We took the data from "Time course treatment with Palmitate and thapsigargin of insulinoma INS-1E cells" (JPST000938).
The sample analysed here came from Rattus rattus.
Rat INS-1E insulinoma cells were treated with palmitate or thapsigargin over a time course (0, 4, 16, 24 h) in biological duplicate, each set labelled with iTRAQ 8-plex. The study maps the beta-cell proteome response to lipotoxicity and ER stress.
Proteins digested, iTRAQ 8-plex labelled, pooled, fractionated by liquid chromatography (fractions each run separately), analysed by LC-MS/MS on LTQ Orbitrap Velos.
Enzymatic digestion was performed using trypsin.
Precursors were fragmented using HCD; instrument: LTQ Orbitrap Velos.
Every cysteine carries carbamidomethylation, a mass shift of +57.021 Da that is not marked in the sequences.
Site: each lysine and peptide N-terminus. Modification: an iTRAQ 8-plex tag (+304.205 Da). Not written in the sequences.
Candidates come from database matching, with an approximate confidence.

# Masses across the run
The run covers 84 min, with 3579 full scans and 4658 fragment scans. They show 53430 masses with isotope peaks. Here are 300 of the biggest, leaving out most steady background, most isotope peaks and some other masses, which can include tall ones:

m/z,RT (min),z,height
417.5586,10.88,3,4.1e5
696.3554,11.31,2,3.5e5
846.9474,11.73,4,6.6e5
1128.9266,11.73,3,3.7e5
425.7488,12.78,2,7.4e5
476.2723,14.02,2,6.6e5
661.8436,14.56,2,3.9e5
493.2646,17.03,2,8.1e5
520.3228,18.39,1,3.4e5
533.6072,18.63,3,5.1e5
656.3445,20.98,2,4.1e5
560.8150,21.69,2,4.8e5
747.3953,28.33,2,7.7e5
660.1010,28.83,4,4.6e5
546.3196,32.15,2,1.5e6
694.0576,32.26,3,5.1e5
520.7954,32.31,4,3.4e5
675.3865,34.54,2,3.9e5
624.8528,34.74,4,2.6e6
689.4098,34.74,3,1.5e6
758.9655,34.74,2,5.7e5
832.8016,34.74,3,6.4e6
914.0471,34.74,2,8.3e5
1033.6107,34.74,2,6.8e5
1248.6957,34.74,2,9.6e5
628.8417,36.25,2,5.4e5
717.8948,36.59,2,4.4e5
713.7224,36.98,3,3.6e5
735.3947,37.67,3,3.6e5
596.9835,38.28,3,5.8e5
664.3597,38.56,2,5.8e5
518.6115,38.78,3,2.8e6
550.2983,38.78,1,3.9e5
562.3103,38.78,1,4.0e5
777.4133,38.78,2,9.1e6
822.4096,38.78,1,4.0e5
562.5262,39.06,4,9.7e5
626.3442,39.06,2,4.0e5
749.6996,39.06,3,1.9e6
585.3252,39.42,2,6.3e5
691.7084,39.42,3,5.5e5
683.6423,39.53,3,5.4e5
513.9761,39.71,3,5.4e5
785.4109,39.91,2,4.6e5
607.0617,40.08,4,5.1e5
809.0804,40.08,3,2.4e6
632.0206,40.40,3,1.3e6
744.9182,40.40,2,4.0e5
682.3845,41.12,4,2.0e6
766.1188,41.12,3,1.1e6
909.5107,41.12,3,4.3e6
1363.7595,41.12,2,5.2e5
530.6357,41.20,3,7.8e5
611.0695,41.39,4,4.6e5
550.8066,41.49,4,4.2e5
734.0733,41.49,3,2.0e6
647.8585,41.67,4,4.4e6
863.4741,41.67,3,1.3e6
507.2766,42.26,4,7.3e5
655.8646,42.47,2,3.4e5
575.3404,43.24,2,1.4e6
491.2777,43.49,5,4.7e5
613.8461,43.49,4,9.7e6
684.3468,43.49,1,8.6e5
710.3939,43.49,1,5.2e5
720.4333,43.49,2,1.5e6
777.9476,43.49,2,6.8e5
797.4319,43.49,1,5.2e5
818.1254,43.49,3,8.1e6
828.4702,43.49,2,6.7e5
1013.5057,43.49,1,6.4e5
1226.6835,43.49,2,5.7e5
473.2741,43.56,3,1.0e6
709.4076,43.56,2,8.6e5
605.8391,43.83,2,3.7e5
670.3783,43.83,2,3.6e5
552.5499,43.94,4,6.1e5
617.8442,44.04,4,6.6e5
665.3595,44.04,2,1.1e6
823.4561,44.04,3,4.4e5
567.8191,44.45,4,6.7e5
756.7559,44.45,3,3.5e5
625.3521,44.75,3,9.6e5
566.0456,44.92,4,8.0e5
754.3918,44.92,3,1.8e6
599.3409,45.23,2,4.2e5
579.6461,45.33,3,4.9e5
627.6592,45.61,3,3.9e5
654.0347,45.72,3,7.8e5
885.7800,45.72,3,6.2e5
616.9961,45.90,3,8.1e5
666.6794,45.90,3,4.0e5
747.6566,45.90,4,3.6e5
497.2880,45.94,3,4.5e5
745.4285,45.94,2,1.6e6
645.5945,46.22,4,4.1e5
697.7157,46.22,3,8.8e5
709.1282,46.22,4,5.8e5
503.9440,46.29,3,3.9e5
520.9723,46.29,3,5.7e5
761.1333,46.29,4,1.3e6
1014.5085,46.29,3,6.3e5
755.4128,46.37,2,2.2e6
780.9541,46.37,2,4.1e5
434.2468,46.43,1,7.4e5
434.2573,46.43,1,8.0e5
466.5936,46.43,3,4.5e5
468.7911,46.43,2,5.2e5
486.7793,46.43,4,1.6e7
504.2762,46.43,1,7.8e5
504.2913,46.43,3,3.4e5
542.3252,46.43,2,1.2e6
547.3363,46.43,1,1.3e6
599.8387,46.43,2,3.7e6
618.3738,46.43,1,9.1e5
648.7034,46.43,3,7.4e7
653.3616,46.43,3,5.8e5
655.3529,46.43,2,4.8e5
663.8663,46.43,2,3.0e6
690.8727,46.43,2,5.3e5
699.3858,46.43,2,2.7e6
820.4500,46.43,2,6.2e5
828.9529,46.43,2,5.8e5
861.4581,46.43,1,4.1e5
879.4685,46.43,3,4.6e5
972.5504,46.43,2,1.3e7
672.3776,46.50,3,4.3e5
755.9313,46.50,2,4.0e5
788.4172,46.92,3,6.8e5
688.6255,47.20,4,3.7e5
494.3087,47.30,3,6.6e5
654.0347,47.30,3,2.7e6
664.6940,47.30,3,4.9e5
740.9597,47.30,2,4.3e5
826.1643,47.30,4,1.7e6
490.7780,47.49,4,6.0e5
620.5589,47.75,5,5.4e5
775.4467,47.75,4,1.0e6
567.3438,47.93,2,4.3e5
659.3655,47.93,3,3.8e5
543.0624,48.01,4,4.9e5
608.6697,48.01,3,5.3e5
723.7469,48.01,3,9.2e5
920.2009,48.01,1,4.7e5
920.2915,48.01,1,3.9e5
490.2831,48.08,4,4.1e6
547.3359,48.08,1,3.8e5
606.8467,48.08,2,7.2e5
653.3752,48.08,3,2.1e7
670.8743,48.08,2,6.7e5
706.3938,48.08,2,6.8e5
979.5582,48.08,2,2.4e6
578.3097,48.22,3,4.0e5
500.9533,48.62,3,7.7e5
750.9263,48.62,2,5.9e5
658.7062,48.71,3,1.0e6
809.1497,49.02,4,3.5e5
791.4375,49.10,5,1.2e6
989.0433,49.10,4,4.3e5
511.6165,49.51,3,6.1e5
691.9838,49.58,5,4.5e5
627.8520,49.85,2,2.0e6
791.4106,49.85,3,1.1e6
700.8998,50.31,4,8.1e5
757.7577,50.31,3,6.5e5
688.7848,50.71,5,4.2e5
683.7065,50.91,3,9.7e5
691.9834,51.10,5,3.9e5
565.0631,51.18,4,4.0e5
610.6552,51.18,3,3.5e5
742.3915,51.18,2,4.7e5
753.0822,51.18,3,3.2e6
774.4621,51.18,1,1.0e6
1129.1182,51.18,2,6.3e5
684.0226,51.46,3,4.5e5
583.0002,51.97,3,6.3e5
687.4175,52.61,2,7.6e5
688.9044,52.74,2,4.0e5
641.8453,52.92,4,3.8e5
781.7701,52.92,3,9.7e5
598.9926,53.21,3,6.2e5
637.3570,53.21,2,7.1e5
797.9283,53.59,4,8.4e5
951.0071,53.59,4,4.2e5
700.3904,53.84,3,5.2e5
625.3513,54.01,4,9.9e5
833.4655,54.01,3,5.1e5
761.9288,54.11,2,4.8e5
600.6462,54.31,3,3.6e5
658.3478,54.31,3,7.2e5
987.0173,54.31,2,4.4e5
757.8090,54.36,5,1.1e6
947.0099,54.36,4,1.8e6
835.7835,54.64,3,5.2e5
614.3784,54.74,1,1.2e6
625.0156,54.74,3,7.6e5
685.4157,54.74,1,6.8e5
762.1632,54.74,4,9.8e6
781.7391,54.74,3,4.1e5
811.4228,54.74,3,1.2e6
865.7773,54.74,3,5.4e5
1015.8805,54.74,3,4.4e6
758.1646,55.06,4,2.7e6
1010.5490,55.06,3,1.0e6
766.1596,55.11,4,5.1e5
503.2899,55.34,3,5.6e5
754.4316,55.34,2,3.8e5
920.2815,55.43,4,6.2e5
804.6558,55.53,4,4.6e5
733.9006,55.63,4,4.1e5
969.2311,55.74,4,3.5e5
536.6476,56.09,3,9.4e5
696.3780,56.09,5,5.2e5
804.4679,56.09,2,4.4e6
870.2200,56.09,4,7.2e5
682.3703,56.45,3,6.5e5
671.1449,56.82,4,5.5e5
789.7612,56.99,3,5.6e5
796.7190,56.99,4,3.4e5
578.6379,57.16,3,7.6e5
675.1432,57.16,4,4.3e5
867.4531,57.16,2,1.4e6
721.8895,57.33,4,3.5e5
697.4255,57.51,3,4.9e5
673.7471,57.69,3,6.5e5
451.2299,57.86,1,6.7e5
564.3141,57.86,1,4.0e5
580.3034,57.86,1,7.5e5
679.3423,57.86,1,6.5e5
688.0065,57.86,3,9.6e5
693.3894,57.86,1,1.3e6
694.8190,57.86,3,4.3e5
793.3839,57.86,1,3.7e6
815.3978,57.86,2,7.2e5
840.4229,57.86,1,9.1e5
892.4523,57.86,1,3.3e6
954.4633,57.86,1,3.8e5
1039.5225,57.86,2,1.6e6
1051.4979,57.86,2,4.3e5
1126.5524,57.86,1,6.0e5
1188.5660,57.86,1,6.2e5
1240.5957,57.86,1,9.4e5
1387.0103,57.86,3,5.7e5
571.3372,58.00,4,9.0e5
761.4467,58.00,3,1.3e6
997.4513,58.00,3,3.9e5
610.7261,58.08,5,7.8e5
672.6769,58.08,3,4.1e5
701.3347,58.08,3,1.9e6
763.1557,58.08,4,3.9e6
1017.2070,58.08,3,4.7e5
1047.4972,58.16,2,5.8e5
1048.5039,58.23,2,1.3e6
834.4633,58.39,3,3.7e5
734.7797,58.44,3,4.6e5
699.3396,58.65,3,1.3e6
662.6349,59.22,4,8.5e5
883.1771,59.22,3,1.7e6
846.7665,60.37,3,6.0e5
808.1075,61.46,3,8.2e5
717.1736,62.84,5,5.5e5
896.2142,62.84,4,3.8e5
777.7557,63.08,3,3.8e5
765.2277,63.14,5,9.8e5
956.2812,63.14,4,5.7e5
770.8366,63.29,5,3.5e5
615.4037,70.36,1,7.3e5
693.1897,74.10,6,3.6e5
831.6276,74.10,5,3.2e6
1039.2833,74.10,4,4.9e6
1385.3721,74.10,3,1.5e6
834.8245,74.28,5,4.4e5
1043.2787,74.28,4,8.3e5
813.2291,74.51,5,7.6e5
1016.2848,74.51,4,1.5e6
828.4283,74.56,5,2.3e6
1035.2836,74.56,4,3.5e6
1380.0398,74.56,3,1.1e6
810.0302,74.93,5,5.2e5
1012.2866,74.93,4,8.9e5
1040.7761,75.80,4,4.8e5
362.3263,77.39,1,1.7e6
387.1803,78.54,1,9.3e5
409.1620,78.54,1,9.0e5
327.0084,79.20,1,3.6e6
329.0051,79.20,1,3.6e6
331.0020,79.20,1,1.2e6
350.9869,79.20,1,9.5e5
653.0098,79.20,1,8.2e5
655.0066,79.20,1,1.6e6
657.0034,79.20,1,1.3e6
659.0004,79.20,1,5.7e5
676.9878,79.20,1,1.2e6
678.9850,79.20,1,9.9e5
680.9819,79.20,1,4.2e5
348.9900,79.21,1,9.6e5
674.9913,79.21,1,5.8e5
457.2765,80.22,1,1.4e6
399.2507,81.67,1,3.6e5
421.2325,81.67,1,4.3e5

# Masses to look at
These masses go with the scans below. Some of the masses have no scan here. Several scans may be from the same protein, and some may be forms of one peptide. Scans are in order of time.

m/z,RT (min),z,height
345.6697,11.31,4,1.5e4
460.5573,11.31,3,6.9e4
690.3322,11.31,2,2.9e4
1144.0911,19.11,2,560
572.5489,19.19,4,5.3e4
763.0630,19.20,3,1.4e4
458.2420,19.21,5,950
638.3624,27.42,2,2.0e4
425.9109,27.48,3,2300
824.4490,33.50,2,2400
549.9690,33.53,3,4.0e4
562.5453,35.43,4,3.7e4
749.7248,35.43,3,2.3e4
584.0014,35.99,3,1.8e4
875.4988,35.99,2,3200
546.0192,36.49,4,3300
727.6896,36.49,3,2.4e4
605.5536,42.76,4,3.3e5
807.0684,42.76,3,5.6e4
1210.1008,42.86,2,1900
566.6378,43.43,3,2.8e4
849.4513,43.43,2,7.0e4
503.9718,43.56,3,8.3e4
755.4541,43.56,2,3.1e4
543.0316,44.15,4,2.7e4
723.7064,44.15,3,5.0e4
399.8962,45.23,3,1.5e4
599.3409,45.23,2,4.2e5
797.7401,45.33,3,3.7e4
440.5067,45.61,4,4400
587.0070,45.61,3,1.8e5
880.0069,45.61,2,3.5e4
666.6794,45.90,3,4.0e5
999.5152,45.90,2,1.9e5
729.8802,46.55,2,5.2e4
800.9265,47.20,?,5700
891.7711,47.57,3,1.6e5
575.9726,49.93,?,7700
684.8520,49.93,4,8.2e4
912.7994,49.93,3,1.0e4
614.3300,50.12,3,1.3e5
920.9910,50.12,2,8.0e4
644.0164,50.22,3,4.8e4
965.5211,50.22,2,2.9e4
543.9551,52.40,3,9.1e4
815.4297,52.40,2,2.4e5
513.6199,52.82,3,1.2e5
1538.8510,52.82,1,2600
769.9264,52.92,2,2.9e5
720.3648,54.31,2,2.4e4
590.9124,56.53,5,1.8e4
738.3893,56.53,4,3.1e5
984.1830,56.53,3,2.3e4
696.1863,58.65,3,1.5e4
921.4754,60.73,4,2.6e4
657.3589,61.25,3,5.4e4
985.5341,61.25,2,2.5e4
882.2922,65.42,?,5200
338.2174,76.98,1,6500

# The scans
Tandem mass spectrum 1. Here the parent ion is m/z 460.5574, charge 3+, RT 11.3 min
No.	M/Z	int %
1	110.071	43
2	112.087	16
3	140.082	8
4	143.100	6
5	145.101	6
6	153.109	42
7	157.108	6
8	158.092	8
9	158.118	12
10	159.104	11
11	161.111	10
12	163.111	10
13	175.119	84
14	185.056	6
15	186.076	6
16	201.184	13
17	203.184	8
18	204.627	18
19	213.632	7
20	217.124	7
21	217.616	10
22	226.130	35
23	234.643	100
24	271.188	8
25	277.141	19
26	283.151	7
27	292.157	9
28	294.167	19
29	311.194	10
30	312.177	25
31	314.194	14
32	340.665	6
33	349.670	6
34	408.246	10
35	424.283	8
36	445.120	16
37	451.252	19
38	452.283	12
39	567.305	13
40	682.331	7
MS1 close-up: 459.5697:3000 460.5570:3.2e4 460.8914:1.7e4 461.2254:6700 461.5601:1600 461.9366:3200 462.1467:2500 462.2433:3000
Shortlist:
  FDDDDHRR (prob. 99%)
Interpreted peaks:
Imm-H 110.07
Imm-R-17 112.09
y1-18 157.11
y1-17 158.09
y1 175.12
y3-17^2 226.13
y3^2 234.64
y4-18^2 283.15
y4^2 292.16
int(HR) 294.17
y2-17 314.19
y5-18^2 340.67
y5^2 349.67
a1 424.28
y3-17 451.25
b1 452.28
b2 567.31
b3 682.33

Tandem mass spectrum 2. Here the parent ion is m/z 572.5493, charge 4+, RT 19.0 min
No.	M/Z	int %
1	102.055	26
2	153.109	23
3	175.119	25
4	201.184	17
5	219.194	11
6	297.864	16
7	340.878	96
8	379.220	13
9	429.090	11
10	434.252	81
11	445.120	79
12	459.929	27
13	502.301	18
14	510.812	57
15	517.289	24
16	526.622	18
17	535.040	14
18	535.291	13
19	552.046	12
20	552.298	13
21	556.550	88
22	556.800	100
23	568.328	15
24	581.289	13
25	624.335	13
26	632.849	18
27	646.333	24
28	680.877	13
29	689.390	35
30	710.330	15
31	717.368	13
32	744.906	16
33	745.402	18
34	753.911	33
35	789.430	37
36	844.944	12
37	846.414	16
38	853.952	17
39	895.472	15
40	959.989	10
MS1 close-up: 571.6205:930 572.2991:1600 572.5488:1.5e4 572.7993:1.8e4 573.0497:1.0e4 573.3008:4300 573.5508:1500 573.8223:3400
Shortlist:
  EM[+15.9949]EAELEDERKQR (prob. 99%)
Interpreted peaks:
Imm-E 102.06
y1 175.12
y4^3 297.86
y5^3 340.88
y6^3 379.22
b1 434.25
y8^3 459.93
y5-17^2 502.30
y5^2 510.81
b2-64 517.29
y10^3 526.62
precursor-64^4 556.55
precursor-64^4 M+1 556.80
y6^2 568.33
b2 581.29
y7-17^2 624.34
y7^2 632.85
b3-64 646.33
y8-17^2 680.88
y8^2 689.39
b3 710.33
b4-64 717.37
y9-18^2 744.91
y9-17^2 745.40
y9^2 753.91
y10^2 789.43
y11-18^2 844.94
b5-64 846.41
y11^2 853.95

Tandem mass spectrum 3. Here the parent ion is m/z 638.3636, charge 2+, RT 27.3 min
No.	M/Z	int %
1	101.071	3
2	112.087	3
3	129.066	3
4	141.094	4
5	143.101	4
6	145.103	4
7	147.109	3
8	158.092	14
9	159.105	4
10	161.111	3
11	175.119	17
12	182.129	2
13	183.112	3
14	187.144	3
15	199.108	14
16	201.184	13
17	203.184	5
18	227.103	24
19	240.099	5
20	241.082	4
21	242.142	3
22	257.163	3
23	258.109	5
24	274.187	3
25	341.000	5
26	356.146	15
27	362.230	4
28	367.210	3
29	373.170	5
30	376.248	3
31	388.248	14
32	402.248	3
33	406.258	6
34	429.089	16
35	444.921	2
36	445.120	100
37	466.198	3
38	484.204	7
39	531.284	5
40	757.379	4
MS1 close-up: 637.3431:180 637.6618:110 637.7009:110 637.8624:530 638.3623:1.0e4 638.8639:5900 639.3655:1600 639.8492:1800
Shortlist:
  TIPEEQVR (prob. 99%)
Interpreted peaks:
Imm-Q 101.07
Imm-R-17 112.09
y1-17 158.09
y1 175.12
y2-17 257.16
y2 274.19
y3 402.25
b1 406.26
y4 531.28
y6 757.38

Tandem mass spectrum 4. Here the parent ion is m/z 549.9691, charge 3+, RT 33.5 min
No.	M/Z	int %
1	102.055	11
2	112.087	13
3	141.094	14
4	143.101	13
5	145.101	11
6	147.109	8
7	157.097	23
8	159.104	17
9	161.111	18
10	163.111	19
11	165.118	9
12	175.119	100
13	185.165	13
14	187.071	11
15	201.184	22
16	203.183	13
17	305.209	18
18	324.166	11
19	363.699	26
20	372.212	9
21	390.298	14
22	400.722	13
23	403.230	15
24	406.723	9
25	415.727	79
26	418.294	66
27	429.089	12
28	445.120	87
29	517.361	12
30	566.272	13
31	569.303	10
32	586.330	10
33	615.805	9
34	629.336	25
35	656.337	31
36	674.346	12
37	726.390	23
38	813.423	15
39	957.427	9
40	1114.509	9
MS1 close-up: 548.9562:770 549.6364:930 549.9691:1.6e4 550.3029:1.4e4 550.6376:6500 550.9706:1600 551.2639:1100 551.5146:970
Shortlist:
  IVGEDSPSRLDR (prob. 99%)
Interpreted peaks:
Imm-E 102.06
Imm-R-17 112.09
int(VG) 157.10
y1 175.12
int(GE) 187.07
intact tag 305.21
y6-17^2 363.70
y6^2 372.21
a1 390.30
y3 403.23
y7-18^2 406.72
y7^2 415.73
b1 418.29
b2 517.36
y10^2 566.27
int(PSRLD) 569.30
y11^2 615.81
y5-17 629.34
y6-17 726.39
y7-17 813.42
y10-17 1114.51

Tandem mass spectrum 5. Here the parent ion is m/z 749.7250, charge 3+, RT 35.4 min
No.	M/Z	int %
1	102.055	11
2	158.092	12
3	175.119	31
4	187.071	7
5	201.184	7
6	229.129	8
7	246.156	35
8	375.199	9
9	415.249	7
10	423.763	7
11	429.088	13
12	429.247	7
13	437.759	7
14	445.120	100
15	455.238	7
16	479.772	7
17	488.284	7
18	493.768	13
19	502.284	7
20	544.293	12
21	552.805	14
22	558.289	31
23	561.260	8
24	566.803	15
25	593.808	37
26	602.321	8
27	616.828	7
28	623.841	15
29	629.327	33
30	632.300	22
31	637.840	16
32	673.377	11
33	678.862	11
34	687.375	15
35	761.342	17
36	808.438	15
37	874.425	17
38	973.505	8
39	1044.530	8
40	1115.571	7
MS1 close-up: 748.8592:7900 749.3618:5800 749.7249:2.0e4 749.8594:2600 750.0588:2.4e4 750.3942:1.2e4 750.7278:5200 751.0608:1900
Shortlist:
  RRQEEEAAVLEAGEEAR (prob. 99%)
Interpreted peaks:
Imm-E 102.06
y1-17 158.09
y1 175.12
int(GE) 187.07
y2-17 229.13
y2 246.16
y3 375.20
b4-17^2 429.25
b4^2 437.76
b5-17^2 493.77
b5^2 502.28
y11^2 558.29
y5 561.26
b6^2 566.80
b7-17^2 593.81
b7^2 602.32
b8-17^2 629.33
y6 632.30
b8^2 637.84
b9-17^2 678.86
b9^2 687.38
y7 761.34
b11^2 808.44
y8 874.43
y10 1044.53
y11 1115.57

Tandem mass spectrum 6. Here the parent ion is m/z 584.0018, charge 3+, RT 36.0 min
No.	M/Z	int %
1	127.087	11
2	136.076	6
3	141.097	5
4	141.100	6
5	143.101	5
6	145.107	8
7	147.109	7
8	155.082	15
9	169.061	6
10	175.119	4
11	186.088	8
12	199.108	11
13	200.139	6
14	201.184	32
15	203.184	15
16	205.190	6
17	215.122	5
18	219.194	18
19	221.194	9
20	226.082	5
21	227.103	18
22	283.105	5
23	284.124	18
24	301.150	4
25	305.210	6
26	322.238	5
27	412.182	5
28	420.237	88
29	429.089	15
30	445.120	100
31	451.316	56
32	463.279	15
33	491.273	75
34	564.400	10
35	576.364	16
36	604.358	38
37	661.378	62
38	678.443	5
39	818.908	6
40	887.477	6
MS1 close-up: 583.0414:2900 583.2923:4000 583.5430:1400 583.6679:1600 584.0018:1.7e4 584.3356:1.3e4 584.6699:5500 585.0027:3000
Shortlist:
  DALGPEGQNIK (prob. 99%)
Interpreted peaks:
int(GP-28) 127.09
int(GP) 155.08
int(GQ) 186.09
int(PE-28) 199.11
int(PE) 227.10
int(GPE) 284.12
intact tag 305.21
int(PEGQ) 412.18
b1 420.24
y1 451.32
a2 463.28
b2 491.27
y2 564.40
a3 576.36
b3 604.36
b4 661.38
y3 678.44
b6 887.48

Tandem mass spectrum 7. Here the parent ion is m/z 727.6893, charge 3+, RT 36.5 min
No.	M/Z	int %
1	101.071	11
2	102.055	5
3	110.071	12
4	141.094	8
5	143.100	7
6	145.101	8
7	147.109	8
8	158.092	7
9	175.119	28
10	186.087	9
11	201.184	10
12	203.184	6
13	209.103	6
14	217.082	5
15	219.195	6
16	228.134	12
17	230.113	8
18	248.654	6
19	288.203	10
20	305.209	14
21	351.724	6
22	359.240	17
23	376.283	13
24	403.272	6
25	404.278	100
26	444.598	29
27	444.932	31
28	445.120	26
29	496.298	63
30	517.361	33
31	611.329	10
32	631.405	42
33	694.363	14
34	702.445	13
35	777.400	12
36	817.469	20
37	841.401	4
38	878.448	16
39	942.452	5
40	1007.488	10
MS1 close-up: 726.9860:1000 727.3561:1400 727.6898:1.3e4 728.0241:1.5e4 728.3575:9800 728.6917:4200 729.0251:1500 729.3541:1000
Shortlist:
  VLNADTQETM[+15.9949]M[+15.9949]DHALR (prob. 99%)
Interpreted peaks:
Imm-Q 101.07
Imm-E 102.06
Imm-H 110.07
y1-17 158.09
y1 175.12
int(NA) 186.09
int(HA) 209.10
int(DT) 217.08
int(LN) 228.13
int(TQ) 230.11
y4^2 248.65
y2 288.20
intact tag 305.21
y3 359.24
a1 376.28
b1 404.28
y4 496.30
b2 517.36
y5 611.33
b3 631.41
y6-64 694.36
b4 702.45
b5 817.47
y7-64 841.40
y8-64 942.45

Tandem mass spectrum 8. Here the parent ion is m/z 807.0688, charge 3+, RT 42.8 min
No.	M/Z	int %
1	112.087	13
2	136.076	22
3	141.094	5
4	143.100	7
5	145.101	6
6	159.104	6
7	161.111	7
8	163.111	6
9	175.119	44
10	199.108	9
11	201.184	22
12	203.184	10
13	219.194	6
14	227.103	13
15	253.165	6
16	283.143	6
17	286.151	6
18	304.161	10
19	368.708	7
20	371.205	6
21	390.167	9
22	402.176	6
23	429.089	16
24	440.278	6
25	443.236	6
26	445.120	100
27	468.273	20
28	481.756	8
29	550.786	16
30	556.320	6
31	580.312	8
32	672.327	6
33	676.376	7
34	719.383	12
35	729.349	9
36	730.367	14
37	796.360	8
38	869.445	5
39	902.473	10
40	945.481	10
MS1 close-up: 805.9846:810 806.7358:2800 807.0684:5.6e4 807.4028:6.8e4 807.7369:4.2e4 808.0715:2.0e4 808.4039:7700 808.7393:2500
Shortlist:
  YFDRVDENNPEYLRER (prob. 99%)
Interpreted peaks:
Imm-R-17 112.09
Imm-Y 136.08
y1 175.12
int(PE-28) 199.11
int(PE) 227.10
y2-18 286.15
y2 304.16
y5^2 368.71
int(DRV) 371.21
int(PEY) 390.17
a1 440.28
y3-17 443.24
b1 468.27
y7^2 481.76
b6^2 550.79
y4-17 556.32
b8^2 672.33
y5-17 719.38
b9^2 729.35
b3 730.37
b4-17 869.45
y7-17 945.48

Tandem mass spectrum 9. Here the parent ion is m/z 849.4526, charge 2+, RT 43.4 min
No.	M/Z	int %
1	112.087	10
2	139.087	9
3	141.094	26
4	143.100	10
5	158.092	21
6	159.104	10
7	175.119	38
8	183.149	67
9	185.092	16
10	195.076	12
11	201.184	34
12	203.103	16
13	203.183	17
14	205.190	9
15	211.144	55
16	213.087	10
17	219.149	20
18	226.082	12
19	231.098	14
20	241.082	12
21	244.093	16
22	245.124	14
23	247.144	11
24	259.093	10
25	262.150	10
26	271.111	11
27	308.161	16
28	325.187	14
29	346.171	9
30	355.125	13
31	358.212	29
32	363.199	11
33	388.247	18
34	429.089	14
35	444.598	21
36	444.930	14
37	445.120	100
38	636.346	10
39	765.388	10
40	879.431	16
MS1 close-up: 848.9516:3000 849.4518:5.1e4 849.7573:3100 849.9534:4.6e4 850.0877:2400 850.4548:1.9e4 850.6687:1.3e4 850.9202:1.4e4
Shortlist:
  TTEENPIFVTSR (prob. 99%)
Interpreted peaks:
Imm-R-17 112.09
y1-17 158.09
y1 175.12
y2-17 245.12
y2 262.15
y3-17 346.17
y3 363.20
b3 636.35
b4 765.39
b5 879.43

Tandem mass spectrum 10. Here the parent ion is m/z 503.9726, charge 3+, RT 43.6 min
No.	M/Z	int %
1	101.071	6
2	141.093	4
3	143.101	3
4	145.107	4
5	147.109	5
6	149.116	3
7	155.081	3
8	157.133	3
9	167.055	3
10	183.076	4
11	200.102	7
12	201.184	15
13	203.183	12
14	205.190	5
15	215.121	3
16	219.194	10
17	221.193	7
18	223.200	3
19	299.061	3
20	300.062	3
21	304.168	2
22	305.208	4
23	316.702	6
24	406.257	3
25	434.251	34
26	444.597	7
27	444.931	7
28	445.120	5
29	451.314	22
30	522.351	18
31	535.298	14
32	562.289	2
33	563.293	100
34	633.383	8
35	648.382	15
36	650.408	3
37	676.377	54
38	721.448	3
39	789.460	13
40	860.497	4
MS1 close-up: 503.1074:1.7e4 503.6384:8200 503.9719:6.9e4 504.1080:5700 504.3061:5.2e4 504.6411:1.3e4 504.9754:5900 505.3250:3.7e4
Shortlist:
  EEILAQAK (prob. 99%)
Interpreted peaks:
Imm-Q 101.07
int(AQ) 200.10
intact tag 305.21
a1 406.26
b1 434.25
y1 451.31
y2 522.35
a2 535.30
b2 563.29
y3-17 633.38
a3 648.38
y3 650.41
b3 676.38
y4 721.45
b4 789.46
b5 860.50

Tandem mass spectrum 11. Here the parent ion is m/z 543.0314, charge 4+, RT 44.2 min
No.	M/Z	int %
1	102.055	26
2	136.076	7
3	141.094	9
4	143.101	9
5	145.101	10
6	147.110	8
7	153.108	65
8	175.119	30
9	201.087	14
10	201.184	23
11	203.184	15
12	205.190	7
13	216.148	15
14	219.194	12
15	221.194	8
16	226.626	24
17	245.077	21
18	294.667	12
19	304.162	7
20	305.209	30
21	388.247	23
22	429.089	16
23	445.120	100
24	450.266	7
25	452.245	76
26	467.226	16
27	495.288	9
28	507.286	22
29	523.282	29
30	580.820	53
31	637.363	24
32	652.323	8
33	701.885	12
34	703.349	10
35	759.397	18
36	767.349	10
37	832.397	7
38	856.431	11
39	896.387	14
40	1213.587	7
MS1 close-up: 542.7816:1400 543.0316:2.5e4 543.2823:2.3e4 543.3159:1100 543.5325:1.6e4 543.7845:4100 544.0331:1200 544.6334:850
Shortlist:
  M[+15.9949]AEDELFNKYER (prob. 99%)
Interpreted peaks:
Imm-E 102.06
Imm-Y 136.08
y1 175.12
int(AE) 201.09
int(ED) 245.08
y2 304.16
intact tag 305.21
y4^2 450.27
b1 452.25
y3 467.23
a2 495.29
y5^2 507.29
b2 523.28
y6^2 580.82
y7^2 637.36
b3 652.32
y8^2 701.89
b4-64 703.35
y9^2 759.40
b4 767.35
b5-64 832.40
b5 896.39

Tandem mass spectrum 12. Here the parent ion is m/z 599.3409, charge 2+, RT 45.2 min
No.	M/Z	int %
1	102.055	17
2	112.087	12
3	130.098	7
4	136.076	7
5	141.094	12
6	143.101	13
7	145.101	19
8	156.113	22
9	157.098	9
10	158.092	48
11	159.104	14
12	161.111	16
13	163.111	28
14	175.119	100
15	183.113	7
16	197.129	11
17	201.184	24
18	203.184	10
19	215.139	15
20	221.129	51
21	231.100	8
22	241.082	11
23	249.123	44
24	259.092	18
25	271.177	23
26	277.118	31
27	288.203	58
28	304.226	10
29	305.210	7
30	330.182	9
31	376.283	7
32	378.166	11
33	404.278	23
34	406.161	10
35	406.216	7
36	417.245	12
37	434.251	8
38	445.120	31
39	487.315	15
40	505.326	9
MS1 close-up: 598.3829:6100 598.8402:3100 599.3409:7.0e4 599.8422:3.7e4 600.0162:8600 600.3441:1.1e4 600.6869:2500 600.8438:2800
Shortlist:
  VTFEELR (prob. 90%)
Interpreted peaks:
Imm-E 102.06
Imm-R-17 112.09
y1-17 158.09
y1 175.12
y2-17 271.18
y2 288.20
intact tag 305.21
a1 376.28
int(TFE) 378.17
b1 404.28
int(FEE) 406.16
y3 417.25
b2-18 487.32
b2 505.33

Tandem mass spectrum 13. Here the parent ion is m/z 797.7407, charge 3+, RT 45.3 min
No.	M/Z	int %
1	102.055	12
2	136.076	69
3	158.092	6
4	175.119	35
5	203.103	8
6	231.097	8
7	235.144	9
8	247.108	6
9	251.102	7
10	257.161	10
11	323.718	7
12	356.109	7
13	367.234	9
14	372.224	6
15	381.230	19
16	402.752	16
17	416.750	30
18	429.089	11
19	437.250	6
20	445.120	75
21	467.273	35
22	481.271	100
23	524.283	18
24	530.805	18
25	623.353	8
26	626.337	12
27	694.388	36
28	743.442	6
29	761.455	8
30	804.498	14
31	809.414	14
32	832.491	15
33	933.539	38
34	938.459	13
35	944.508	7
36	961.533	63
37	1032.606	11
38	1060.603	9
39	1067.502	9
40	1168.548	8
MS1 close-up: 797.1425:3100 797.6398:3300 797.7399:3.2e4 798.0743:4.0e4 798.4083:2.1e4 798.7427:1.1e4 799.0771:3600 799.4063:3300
Shortlist:
  RGGVSAEVYTEEDAVSYVR (prob. 99%)
Interpreted peaks:
Imm-E 102.06
Imm-Y 136.08
y1-17 158.09
y1 175.12
int(TE-28) 203.10
int(TE) 231.10
int(SY) 251.10
y2-17 257.16
b5-18^2 372.22
b5^2 381.23
b6^2 416.75
y3 437.25
b7^2 481.27
y4 524.28
b8^2 530.81
y5 623.35
y6 694.39
b5-18 743.44
b5 761.46
a6 804.50
y7 809.41
b6 832.49
a7 933.54
y8 938.46
b7-17 944.51
b7 961.53
a8 1032.61
b8 1060.60
y9 1067.50
y10 1168.55

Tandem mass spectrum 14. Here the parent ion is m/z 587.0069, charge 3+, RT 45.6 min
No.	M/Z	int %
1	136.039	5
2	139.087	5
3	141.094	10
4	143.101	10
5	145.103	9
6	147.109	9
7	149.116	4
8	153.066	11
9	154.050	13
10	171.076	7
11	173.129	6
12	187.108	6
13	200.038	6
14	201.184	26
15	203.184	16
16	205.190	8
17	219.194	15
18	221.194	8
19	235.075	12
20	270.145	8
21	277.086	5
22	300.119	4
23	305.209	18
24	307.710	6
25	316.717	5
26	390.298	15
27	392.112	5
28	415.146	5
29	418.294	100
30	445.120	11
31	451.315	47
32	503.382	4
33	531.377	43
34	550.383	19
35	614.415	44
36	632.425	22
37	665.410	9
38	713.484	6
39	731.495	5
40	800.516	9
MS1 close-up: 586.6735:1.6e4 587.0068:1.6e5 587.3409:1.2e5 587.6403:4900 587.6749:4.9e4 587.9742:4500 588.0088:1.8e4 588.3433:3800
Shortlist:
  IITVSM[+15.9949]EDVK (prob. 99%)
Interpreted peaks:
int(VS) 187.11
int(SM[+15.9949]) 235.08
int(M[+15.9949]E) 277.09
intact tag 305.21
a1 390.30
int(M[+15.9949]ED) 392.11
b1 418.29
y1 451.32
a2 503.38
b2 531.38
y2 550.38
b3-18 614.42
b3 632.43
y3 665.41
b4-18 713.48
b4 731.50
b5-18 800.52

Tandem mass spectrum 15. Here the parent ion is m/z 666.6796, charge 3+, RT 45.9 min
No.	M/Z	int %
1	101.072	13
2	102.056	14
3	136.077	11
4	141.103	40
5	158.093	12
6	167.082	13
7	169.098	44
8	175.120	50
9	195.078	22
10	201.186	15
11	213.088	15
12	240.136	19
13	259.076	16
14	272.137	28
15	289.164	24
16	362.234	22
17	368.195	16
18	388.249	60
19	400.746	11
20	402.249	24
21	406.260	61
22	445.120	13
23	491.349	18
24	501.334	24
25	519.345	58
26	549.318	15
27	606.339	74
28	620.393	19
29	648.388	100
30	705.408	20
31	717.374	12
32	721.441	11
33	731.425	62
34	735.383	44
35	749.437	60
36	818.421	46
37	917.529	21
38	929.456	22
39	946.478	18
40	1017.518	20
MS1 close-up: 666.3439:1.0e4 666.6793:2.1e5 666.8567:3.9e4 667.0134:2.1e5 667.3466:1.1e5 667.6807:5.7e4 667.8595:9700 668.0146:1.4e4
Shortlist:
  TLETPAAQM[+15.9949]EGFLNR (prob. 99%)
Interpreted peaks:
Imm-Q 101.07
Imm-E 102.06
int(PA-28) 141.10
y1-17 158.09
int(PA) 169.10
y1 175.12
int(PAA) 240.14
y2-17 272.14
y2 289.16
y6^2 368.20
y3 402.25
b1 406.26
a2 491.35
b2-18 501.33
b2 519.35
y4 549.32
y5 606.34
a3 620.39
b3 648.39
y6-18 717.37
a4 721.44
b4-18 731.43
y6 735.38
b4 749.44
y7-64 818.42
b6 917.53
y8-64 946.48
y9-64 1017.52

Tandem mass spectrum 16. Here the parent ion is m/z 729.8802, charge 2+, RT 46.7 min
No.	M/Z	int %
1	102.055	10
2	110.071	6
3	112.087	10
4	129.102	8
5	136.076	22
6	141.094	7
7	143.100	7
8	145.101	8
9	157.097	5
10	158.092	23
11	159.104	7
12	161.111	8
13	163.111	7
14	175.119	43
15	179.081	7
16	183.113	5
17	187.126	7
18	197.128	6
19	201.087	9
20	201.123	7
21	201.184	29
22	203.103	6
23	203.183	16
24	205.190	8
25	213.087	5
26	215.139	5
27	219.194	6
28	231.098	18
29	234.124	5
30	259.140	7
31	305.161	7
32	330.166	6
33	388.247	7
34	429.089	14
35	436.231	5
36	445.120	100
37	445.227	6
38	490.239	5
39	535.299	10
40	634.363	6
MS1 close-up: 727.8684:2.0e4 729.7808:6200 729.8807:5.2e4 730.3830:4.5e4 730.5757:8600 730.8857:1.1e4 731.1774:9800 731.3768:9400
Shortlist:
  TEVLM[+15.9949]ENFR (prob. 99%)
Interpreted peaks:
Imm-E 102.06
Imm-R-17 112.09
y1-17 158.09
y1 175.12
y2-17 305.16
y3 436.23
b2 535.30
b3 634.36

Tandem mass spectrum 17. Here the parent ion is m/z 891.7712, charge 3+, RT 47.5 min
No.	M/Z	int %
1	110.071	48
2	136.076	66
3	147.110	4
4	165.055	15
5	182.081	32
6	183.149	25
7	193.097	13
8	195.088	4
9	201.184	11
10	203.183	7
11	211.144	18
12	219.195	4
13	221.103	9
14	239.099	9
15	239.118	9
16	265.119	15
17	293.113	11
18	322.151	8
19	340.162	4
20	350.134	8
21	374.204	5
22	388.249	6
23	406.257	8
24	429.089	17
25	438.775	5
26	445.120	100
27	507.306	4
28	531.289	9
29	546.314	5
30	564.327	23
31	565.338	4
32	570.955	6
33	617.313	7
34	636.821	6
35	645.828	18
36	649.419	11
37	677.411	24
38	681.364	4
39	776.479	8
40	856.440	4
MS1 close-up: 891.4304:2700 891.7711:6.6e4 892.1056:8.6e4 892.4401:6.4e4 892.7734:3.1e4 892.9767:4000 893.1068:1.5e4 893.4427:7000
Shortlist: unidentified

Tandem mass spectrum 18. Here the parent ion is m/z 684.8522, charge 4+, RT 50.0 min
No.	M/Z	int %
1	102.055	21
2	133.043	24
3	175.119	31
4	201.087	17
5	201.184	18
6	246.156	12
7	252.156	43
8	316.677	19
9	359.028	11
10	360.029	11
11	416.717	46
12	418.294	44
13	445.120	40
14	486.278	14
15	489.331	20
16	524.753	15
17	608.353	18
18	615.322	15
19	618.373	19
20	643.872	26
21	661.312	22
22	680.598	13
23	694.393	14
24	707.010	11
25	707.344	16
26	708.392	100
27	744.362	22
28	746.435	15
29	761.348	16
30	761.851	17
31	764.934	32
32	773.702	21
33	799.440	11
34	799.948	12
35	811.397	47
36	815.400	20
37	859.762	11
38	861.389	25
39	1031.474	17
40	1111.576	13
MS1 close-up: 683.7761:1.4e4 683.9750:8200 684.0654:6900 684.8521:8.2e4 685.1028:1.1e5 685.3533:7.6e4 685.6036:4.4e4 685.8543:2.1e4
Shortlist:
  LAEQLRAEAELCSEAEETRAR (prob. 99%)
Interpreted peaks:
Imm-E 102.06
Imm-C(cam) 133.04
y1 175.12
int(AE) 201.09
y2 246.16
y4^2 252.16
y5^2 316.68
y7^2 416.72
b1 418.29
y4-17 486.28
b2 489.33
y9^2 524.75
b8^2 608.35
y5-17 615.32
b3 618.37
b9^2 643.87
y11^2 661.31
precursor-17^4 680.60
y18^3 707.01
y18^3 M+1 707.34
b10^2 708.39
y6-17 744.36
b4 746.44
y13^2 761.35
y13^2 M+1 761.85
b11^2 764.93
y20^3 773.70
y7-17 815.40
y15^2 861.39
y9-17 1031.47

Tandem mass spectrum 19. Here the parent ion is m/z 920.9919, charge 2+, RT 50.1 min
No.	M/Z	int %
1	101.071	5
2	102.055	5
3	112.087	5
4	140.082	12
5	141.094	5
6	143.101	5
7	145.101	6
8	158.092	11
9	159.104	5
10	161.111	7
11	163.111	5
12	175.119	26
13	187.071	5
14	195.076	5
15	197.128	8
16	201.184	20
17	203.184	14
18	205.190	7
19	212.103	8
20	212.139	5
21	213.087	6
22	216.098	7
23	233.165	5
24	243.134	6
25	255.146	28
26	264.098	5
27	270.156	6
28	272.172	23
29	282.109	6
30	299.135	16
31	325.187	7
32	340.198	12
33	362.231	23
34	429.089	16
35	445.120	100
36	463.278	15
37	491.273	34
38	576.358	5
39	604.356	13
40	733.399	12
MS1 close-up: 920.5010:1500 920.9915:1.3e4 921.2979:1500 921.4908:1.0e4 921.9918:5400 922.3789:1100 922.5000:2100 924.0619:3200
Shortlist:
  GEIETSQM[+15.9949]LFIPR (prob. 99%)
Interpreted peaks:
Imm-Q 101.07
Imm-E 102.06
Imm-R-17 112.09
y1-17 158.09
y1 175.12
y2-17 255.15
y2 272.17
b1 362.23
a2 463.28
b2 491.27
a3 576.36
b3 604.36
b4 733.40

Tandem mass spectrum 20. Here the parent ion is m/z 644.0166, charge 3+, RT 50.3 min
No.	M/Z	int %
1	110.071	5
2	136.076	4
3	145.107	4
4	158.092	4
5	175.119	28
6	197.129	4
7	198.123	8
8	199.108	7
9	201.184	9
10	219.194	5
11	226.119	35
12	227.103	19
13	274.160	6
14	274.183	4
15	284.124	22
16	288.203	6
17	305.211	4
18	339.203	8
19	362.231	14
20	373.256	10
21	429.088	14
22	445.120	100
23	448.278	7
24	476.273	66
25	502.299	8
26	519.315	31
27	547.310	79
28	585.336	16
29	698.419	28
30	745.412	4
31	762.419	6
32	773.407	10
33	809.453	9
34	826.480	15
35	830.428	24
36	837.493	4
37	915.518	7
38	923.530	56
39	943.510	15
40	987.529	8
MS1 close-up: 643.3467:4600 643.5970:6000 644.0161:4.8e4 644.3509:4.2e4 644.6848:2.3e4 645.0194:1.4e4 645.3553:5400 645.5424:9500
Shortlist:
  GNAPEGLPQLM[+15.9949]EVVR (prob. 99%)
Interpreted peaks:
y1-17 158.09
y1 175.12
int(PQ-28) 198.12
int(PE-28) 199.11
int(PQ) 226.12
int(PE) 227.10
y2 274.18
int(PEG) 284.12
intact tag 305.21
int(LPQ) 339.20
b1 362.23
y3 373.26
a2 448.28
b2 476.27
y4 502.30
a3 519.32
b3 547.31
y5-64 585.34
y6-64 698.42
a5 745.41
y6 762.42
b5 773.41
y7-64 826.48
b6 830.43
a7 915.52
y8-64 923.53
b7 943.51
y8 987.53

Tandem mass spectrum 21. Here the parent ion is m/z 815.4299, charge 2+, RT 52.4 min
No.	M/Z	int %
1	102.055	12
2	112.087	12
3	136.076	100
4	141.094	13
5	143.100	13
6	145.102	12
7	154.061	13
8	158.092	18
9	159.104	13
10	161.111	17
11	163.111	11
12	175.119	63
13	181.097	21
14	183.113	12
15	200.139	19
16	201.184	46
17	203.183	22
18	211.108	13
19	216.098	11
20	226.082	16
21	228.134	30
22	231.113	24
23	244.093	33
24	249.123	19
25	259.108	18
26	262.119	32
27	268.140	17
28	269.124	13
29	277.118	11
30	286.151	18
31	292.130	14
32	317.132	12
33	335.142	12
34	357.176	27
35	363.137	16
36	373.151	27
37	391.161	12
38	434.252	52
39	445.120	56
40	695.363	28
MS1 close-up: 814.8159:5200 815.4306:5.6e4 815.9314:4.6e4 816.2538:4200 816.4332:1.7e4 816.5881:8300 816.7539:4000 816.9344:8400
Shortlist:
  EFNLNELYQR (prob. 90%)
Interpreted peaks:
Imm-E 102.06
Imm-R-17 112.09
Imm-Y 136.08
y1-17 158.09
y1 175.12
y2-17 286.15
int(LNE) 357.18
b1 434.25
b3 695.36

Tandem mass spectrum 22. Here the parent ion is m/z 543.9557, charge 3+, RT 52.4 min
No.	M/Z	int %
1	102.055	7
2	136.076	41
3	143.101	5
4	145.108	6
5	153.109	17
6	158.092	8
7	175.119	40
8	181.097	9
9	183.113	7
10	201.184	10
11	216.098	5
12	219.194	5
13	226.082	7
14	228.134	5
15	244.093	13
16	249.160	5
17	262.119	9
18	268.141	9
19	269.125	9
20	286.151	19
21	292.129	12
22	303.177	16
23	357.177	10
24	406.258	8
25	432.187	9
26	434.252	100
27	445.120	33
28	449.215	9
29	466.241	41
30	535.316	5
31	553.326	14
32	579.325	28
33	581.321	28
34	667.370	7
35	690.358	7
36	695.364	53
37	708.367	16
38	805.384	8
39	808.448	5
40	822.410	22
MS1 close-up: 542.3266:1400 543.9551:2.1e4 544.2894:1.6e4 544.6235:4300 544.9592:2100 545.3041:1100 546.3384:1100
Same neutral mass as scan 21, at another charge and at about the same time. Recurring here: scan 21's b1, b3 and y1.
Shortlist:
  EFNLNELYQR (prob. 99%)
Interpreted peaks:
Imm-E 102.06
Imm-Y 136.08
y1-17 158.09
y1 175.12
int(NE-28) 216.10
int(NE-18) 226.08
int(NL) 228.13
int(NE) 244.09
int(FN) 262.12
y2-17 286.15
int(YQ) 292.13
y2 303.18
int(LNE) 357.18
a1 406.26
b1 434.25
y3-17 449.22
y3 466.24
a2 553.33
y4 579.33
b2 581.32
a3 667.37
y5-18 690.36
b3 695.36
y5 708.37
y6-17 805.38
b4 808.45
y6 822.41

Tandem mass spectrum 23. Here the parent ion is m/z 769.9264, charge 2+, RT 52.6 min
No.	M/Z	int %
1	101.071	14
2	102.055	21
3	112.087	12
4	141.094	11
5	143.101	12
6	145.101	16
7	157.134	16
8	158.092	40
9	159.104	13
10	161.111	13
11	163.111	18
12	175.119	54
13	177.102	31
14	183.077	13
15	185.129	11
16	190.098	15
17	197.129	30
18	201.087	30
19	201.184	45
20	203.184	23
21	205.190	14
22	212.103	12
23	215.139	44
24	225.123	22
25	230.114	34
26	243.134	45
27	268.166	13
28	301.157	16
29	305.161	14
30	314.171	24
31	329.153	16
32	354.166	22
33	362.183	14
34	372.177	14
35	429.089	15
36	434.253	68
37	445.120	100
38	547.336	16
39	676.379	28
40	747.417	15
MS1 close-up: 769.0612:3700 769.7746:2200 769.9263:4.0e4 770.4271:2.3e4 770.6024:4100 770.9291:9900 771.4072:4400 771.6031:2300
Shortlist:
  EIEAITQAGFR (prob. 99%)
Interpreted peaks:
Imm-Q 101.07
Imm-E 102.06
Imm-R-17 112.09
y1-17 158.09
y1 175.12
y2-17 305.16
int(IEA) 314.17
y3-17 362.18
b1 434.25
b2 547.34
b3 676.38
b4 747.42

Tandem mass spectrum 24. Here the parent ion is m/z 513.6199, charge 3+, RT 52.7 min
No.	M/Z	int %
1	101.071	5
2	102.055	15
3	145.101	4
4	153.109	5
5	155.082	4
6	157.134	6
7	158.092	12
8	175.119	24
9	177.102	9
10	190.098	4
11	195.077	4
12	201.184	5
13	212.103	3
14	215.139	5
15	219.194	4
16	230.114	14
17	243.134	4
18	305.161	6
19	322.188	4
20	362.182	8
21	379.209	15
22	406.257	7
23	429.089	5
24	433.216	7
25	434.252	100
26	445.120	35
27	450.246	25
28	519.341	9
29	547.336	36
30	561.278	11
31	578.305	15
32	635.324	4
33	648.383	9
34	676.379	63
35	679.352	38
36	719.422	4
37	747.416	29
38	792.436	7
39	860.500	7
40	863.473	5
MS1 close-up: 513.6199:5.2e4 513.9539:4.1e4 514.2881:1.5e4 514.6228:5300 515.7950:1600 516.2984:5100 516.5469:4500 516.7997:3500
The same neutral mass as scan 23, in a different charge state and at about the same time. Shared peaks include that scan's b1, b2, b3, b4 and y1.
Shortlist:
  EIEAITQAGFR (prob. 99%)
Interpreted peaks:
Imm-Q 101.07
Imm-E 102.06
y1-17 158.09
y1 175.12
int(TQ-18) 212.10
int(IT) 215.14
int(TQ) 230.11
int(IE) 243.13
y2-17 305.16
y2 322.19
y3-17 362.18
y3 379.21
a1 406.26
y4-17 433.22
b1 434.25
y4 450.25
a2 519.34
b2 547.34
y5-17 561.28
y5 578.31
a3 648.38
b3 676.38
y6 679.35
a4 719.42
b4 747.42
y7 792.44
b5 860.50
y8 863.47

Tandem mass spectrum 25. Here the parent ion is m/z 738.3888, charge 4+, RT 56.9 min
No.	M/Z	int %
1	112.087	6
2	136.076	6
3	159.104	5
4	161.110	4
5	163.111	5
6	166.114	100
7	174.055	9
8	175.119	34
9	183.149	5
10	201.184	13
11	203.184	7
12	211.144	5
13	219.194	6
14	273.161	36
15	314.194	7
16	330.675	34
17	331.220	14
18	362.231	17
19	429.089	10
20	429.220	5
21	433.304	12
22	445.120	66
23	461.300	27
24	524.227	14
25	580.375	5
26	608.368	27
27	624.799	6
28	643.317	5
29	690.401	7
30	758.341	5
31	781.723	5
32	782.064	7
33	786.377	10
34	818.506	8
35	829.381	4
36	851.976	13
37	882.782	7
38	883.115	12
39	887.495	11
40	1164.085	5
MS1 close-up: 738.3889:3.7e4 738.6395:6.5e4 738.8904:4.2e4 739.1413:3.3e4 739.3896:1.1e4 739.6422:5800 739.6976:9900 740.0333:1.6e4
Shortlist:
  GVFPLLYREPPEAIW[+31.9898]ADDVDRR (prob. 85%)
Interpreted peaks:
Imm-R-17 112.09
Imm-Y 136.08
y2^2 166.11
y1 175.12
int(PL-28) 183.15
int(PL) 211.14
y4^2 273.16
y2-17 314.19
y5^2 330.68
y2 331.22
b1 362.23
y3-17 429.22
a2 433.30
b2 461.30
y8-17^2 524.23
a3 580.38
b3 608.37
y10^2 624.80
y5-17 643.32
b9^2 690.40
y6-17 758.34
y19^3 781.72
y19^3 M+1 782.06
y13^2 786.38
b5 818.51
y7-17 829.38
b12^2 851.98
b13^2 887.50

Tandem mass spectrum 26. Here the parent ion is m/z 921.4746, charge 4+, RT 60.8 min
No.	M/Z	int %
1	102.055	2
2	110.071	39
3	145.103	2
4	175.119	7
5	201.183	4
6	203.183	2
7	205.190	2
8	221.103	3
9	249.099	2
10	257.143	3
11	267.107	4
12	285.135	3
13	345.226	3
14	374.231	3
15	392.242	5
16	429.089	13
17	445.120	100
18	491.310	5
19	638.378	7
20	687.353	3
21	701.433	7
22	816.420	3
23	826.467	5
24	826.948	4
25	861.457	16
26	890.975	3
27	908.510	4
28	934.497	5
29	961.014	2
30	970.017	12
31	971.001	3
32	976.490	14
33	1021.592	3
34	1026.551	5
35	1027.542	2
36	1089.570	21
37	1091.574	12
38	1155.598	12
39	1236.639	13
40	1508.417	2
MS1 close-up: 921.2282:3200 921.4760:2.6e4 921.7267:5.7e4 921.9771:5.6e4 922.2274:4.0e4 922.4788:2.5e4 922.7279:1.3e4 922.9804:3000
Shortlist:
  SVFVGNLPYRVDESALEEHFLDCGSIVAVR (prob. 99%)
Interpreted peaks:
Imm-E 102.06
Imm-H 110.07
y1 175.12
int(EH-18) 249.10
int(HF-28) 257.14
int(EH) 267.11
int(HF) 285.14
y3 345.23
b1 392.24
b2 491.31
b3 638.38
y12^2 687.35
y7 701.43
b12^2 826.47
y8 861.46
b13^2 890.98
b6 908.51
b14^2 934.50
b15-18^2 961.01
b15^2 970.02
y9 976.49
b7 1021.59
b16^2 1026.55
y10 1089.57
b18^2 1155.60
y11 1236.64

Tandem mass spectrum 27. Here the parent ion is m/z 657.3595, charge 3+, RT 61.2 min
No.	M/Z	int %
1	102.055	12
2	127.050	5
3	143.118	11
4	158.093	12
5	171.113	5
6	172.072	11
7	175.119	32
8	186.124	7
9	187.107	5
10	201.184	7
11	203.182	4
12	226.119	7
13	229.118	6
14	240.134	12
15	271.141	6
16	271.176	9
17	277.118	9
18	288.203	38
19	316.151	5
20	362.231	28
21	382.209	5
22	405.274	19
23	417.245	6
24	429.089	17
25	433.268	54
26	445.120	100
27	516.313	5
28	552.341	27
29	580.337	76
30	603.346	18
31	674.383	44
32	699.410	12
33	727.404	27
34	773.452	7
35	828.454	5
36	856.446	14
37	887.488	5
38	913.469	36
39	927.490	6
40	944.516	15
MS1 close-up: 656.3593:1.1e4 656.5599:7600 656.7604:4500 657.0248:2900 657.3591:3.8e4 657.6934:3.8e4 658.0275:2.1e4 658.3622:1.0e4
Shortlist:
  GAFFEGLGNVASVELR (prob. 99%)
Interpreted peaks:
Imm-E 102.06
int(GL-28) 143.12
y1-17 158.09
int(GL) 171.11
int(GN) 172.07
y1 175.12
int(SV) 187.11
int(VE) 229.12
int(GNV) 271.14
y2-17 271.18
int(FE) 277.12
y2 288.20
int(SVE) 316.15
b1 362.23
a2 405.27
y3 417.25
b2 433.27
y4 516.31
a3 552.34
b3 580.34
y5 603.35
y6 674.38
a4 699.41
b4 727.40
y7 773.45
a5 828.45
b5 856.45
y8 887.49
b6 913.47
y9-17 927.49
y9 944.52

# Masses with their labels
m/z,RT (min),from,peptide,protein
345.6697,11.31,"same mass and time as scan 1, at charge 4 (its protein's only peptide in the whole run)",FDDDDHRR,Ssb (rests on one peptide)
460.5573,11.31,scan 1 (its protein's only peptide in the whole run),FDDDDHRR,Ssb (rests on one peptide)
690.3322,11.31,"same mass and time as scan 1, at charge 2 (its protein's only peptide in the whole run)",FDDDDHRR,Ssb (rests on one peptide)
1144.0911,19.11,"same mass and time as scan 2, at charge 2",EM[+15.9949]EAELEDERKQR,Myh9
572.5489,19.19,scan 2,EM[+15.9949]EAELEDERKQR,Myh9
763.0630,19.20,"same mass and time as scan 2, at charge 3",EM[+15.9949]EAELEDERKQR,Myh9
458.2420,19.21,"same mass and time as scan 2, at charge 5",EM[+15.9949]EAELEDERKQR,Myh9
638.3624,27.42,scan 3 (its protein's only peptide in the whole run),TIPEEQVR,Fhdc1 (rests on one peptide)
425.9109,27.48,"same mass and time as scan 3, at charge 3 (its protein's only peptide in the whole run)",TIPEEQVR,Fhdc1 (rests on one peptide)
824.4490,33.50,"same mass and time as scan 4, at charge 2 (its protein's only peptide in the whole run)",IVGEDSPSRLDR,Ncor2 (rests on one peptide)
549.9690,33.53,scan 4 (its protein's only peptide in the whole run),IVGEDSPSRLDR,Ncor2 (rests on one peptide)
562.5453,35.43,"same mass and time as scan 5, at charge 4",RRQEEEAAVLEAGEEAR,Myh14
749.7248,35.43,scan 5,RRQEEEAAVLEAGEEAR,Myh14
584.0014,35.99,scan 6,DALGPEGQNIK,Pklr
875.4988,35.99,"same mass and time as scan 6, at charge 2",DALGPEGQNIK,Pklr
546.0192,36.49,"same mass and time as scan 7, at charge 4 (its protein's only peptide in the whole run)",VLNADTQETM[+15.9949]M[+15.9949]DHALR,Apba2 (rests on one peptide)
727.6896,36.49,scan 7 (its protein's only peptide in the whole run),VLNADTQETM[+15.9949]M[+15.9949]DHALR,Apba2 (rests on one peptide)
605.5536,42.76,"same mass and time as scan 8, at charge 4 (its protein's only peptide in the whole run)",YFDRVDENNPEYLRER,Add1 (rests on one peptide)
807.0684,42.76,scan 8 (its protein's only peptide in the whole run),YFDRVDENNPEYLRER,Add1 (rests on one peptide)
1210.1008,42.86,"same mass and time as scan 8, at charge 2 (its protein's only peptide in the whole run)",YFDRVDENNPEYLRER,Add1 (rests on one peptide)
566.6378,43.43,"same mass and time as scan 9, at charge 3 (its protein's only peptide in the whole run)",TTEENPIFVTSR,Tbk1 (rests on one peptide)
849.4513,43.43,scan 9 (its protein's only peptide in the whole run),TTEENPIFVTSR,Tbk1 (rests on one peptide)
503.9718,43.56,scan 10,EEILAQAK,Myh9
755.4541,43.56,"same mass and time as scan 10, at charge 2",EEILAQAK,Myh9
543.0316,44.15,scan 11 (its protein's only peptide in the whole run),M[+15.9949]AEDELFNKYER,Nup107 (rests on one peptide)
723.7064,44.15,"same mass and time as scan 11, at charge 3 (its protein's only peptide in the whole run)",M[+15.9949]AEDELFNKYER,Nup107 (rests on one peptide)
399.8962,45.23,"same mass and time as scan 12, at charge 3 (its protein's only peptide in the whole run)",VTFEELR,Aacs (rests on one peptide)
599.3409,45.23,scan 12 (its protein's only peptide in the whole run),VTFEELR,Aacs (rests on one peptide)
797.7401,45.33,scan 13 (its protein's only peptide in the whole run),RGGVSAEVYTEEDAVSYVR,Prkar1b (rests on one peptide)
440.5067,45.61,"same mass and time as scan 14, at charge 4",IITVSM[+15.9949]EDVK,Nsun2
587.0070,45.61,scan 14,IITVSM[+15.9949]EDVK,Nsun2
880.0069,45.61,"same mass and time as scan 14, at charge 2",IITVSM[+15.9949]EDVK,Nsun2
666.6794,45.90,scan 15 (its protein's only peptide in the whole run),TLETPAAQM[+15.9949]EGFLNR,Sptbn1 (rests on one peptide)
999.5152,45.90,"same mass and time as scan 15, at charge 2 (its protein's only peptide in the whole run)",TLETPAAQM[+15.9949]EGFLNR,Sptbn1 (rests on one peptide)
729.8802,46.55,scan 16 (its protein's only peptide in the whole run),TEVLM[+15.9949]ENFR,Ruvbl1 (rests on one peptide)
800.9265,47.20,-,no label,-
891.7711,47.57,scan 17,no label,-
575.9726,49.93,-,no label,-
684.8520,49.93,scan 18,LAEQLRAEAELCSEAEETRAR,Myh14
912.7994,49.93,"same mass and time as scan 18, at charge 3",LAEQLRAEAELCSEAEETRAR,Myh14
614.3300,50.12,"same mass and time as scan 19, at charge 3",GEIETSQM[+15.9949]LFIPR,Sphkap
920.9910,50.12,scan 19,GEIETSQM[+15.9949]LFIPR,Sphkap
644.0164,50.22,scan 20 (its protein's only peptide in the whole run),GNAPEGLPQLM[+15.9949]EVVR,Cnot1 (rests on one peptide)
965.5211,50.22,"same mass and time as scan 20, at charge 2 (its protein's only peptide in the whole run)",GNAPEGLPQLM[+15.9949]EVVR,Cnot1 (rests on one peptide)
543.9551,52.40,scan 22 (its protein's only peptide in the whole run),EFNLNELYQR,Tmx2 (rests on one peptide)
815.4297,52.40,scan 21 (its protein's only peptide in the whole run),EFNLNELYQR,Tmx2 (rests on one peptide)
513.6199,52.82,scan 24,EIEAITQAGFR,Hexa
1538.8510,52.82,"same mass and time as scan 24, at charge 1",EIEAITQAGFR,Hexa
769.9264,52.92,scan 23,EIEAITQAGFR,Hexa
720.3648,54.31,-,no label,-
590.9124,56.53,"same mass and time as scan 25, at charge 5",GVFPLLYREPPEAIW[+31.9898]ADDVDRR,Pklr
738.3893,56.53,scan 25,GVFPLLYREPPEAIW[+31.9898]ADDVDRR,Pklr
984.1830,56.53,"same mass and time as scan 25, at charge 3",GVFPLLYREPPEAIW[+31.9898]ADDVDRR,Pklr
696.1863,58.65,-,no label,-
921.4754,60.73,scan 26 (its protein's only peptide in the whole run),SVFVGNLPYRVDESALEEHFLDCGSIVAVR,Rbm34 (rests on one peptide)
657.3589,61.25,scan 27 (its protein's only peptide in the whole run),GAFFEGLGNVASVELR,C10h17orf75 (rests on one peptide)
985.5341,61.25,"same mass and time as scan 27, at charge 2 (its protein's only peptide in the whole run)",GAFFEGLGNVASVELR,C10h17orf75 (rests on one peptide)
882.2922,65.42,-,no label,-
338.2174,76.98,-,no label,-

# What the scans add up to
- Scans 2 and 10: 2 peptides of Myosin-9 (Myh9, Q62812, Rattus norvegicus). These scans cover residues 1594-1606 and 1663-1670 of its 1961 residues.
- Scans 5 and 18: 2 peptides of Myosin heavy chain 14 (Myh14, A0A8I6A9A3, Rattus norvegicus). These scans cover residues 954-974 and 1440-1456 of its 2041 residues.
- Scans 6 and 25: 2 peptides of Pyruvate kinase PKLR (Pklr, P12928, Rattus norvegicus). These scans cover residues 299-309 and 511-532 of its 574 residues.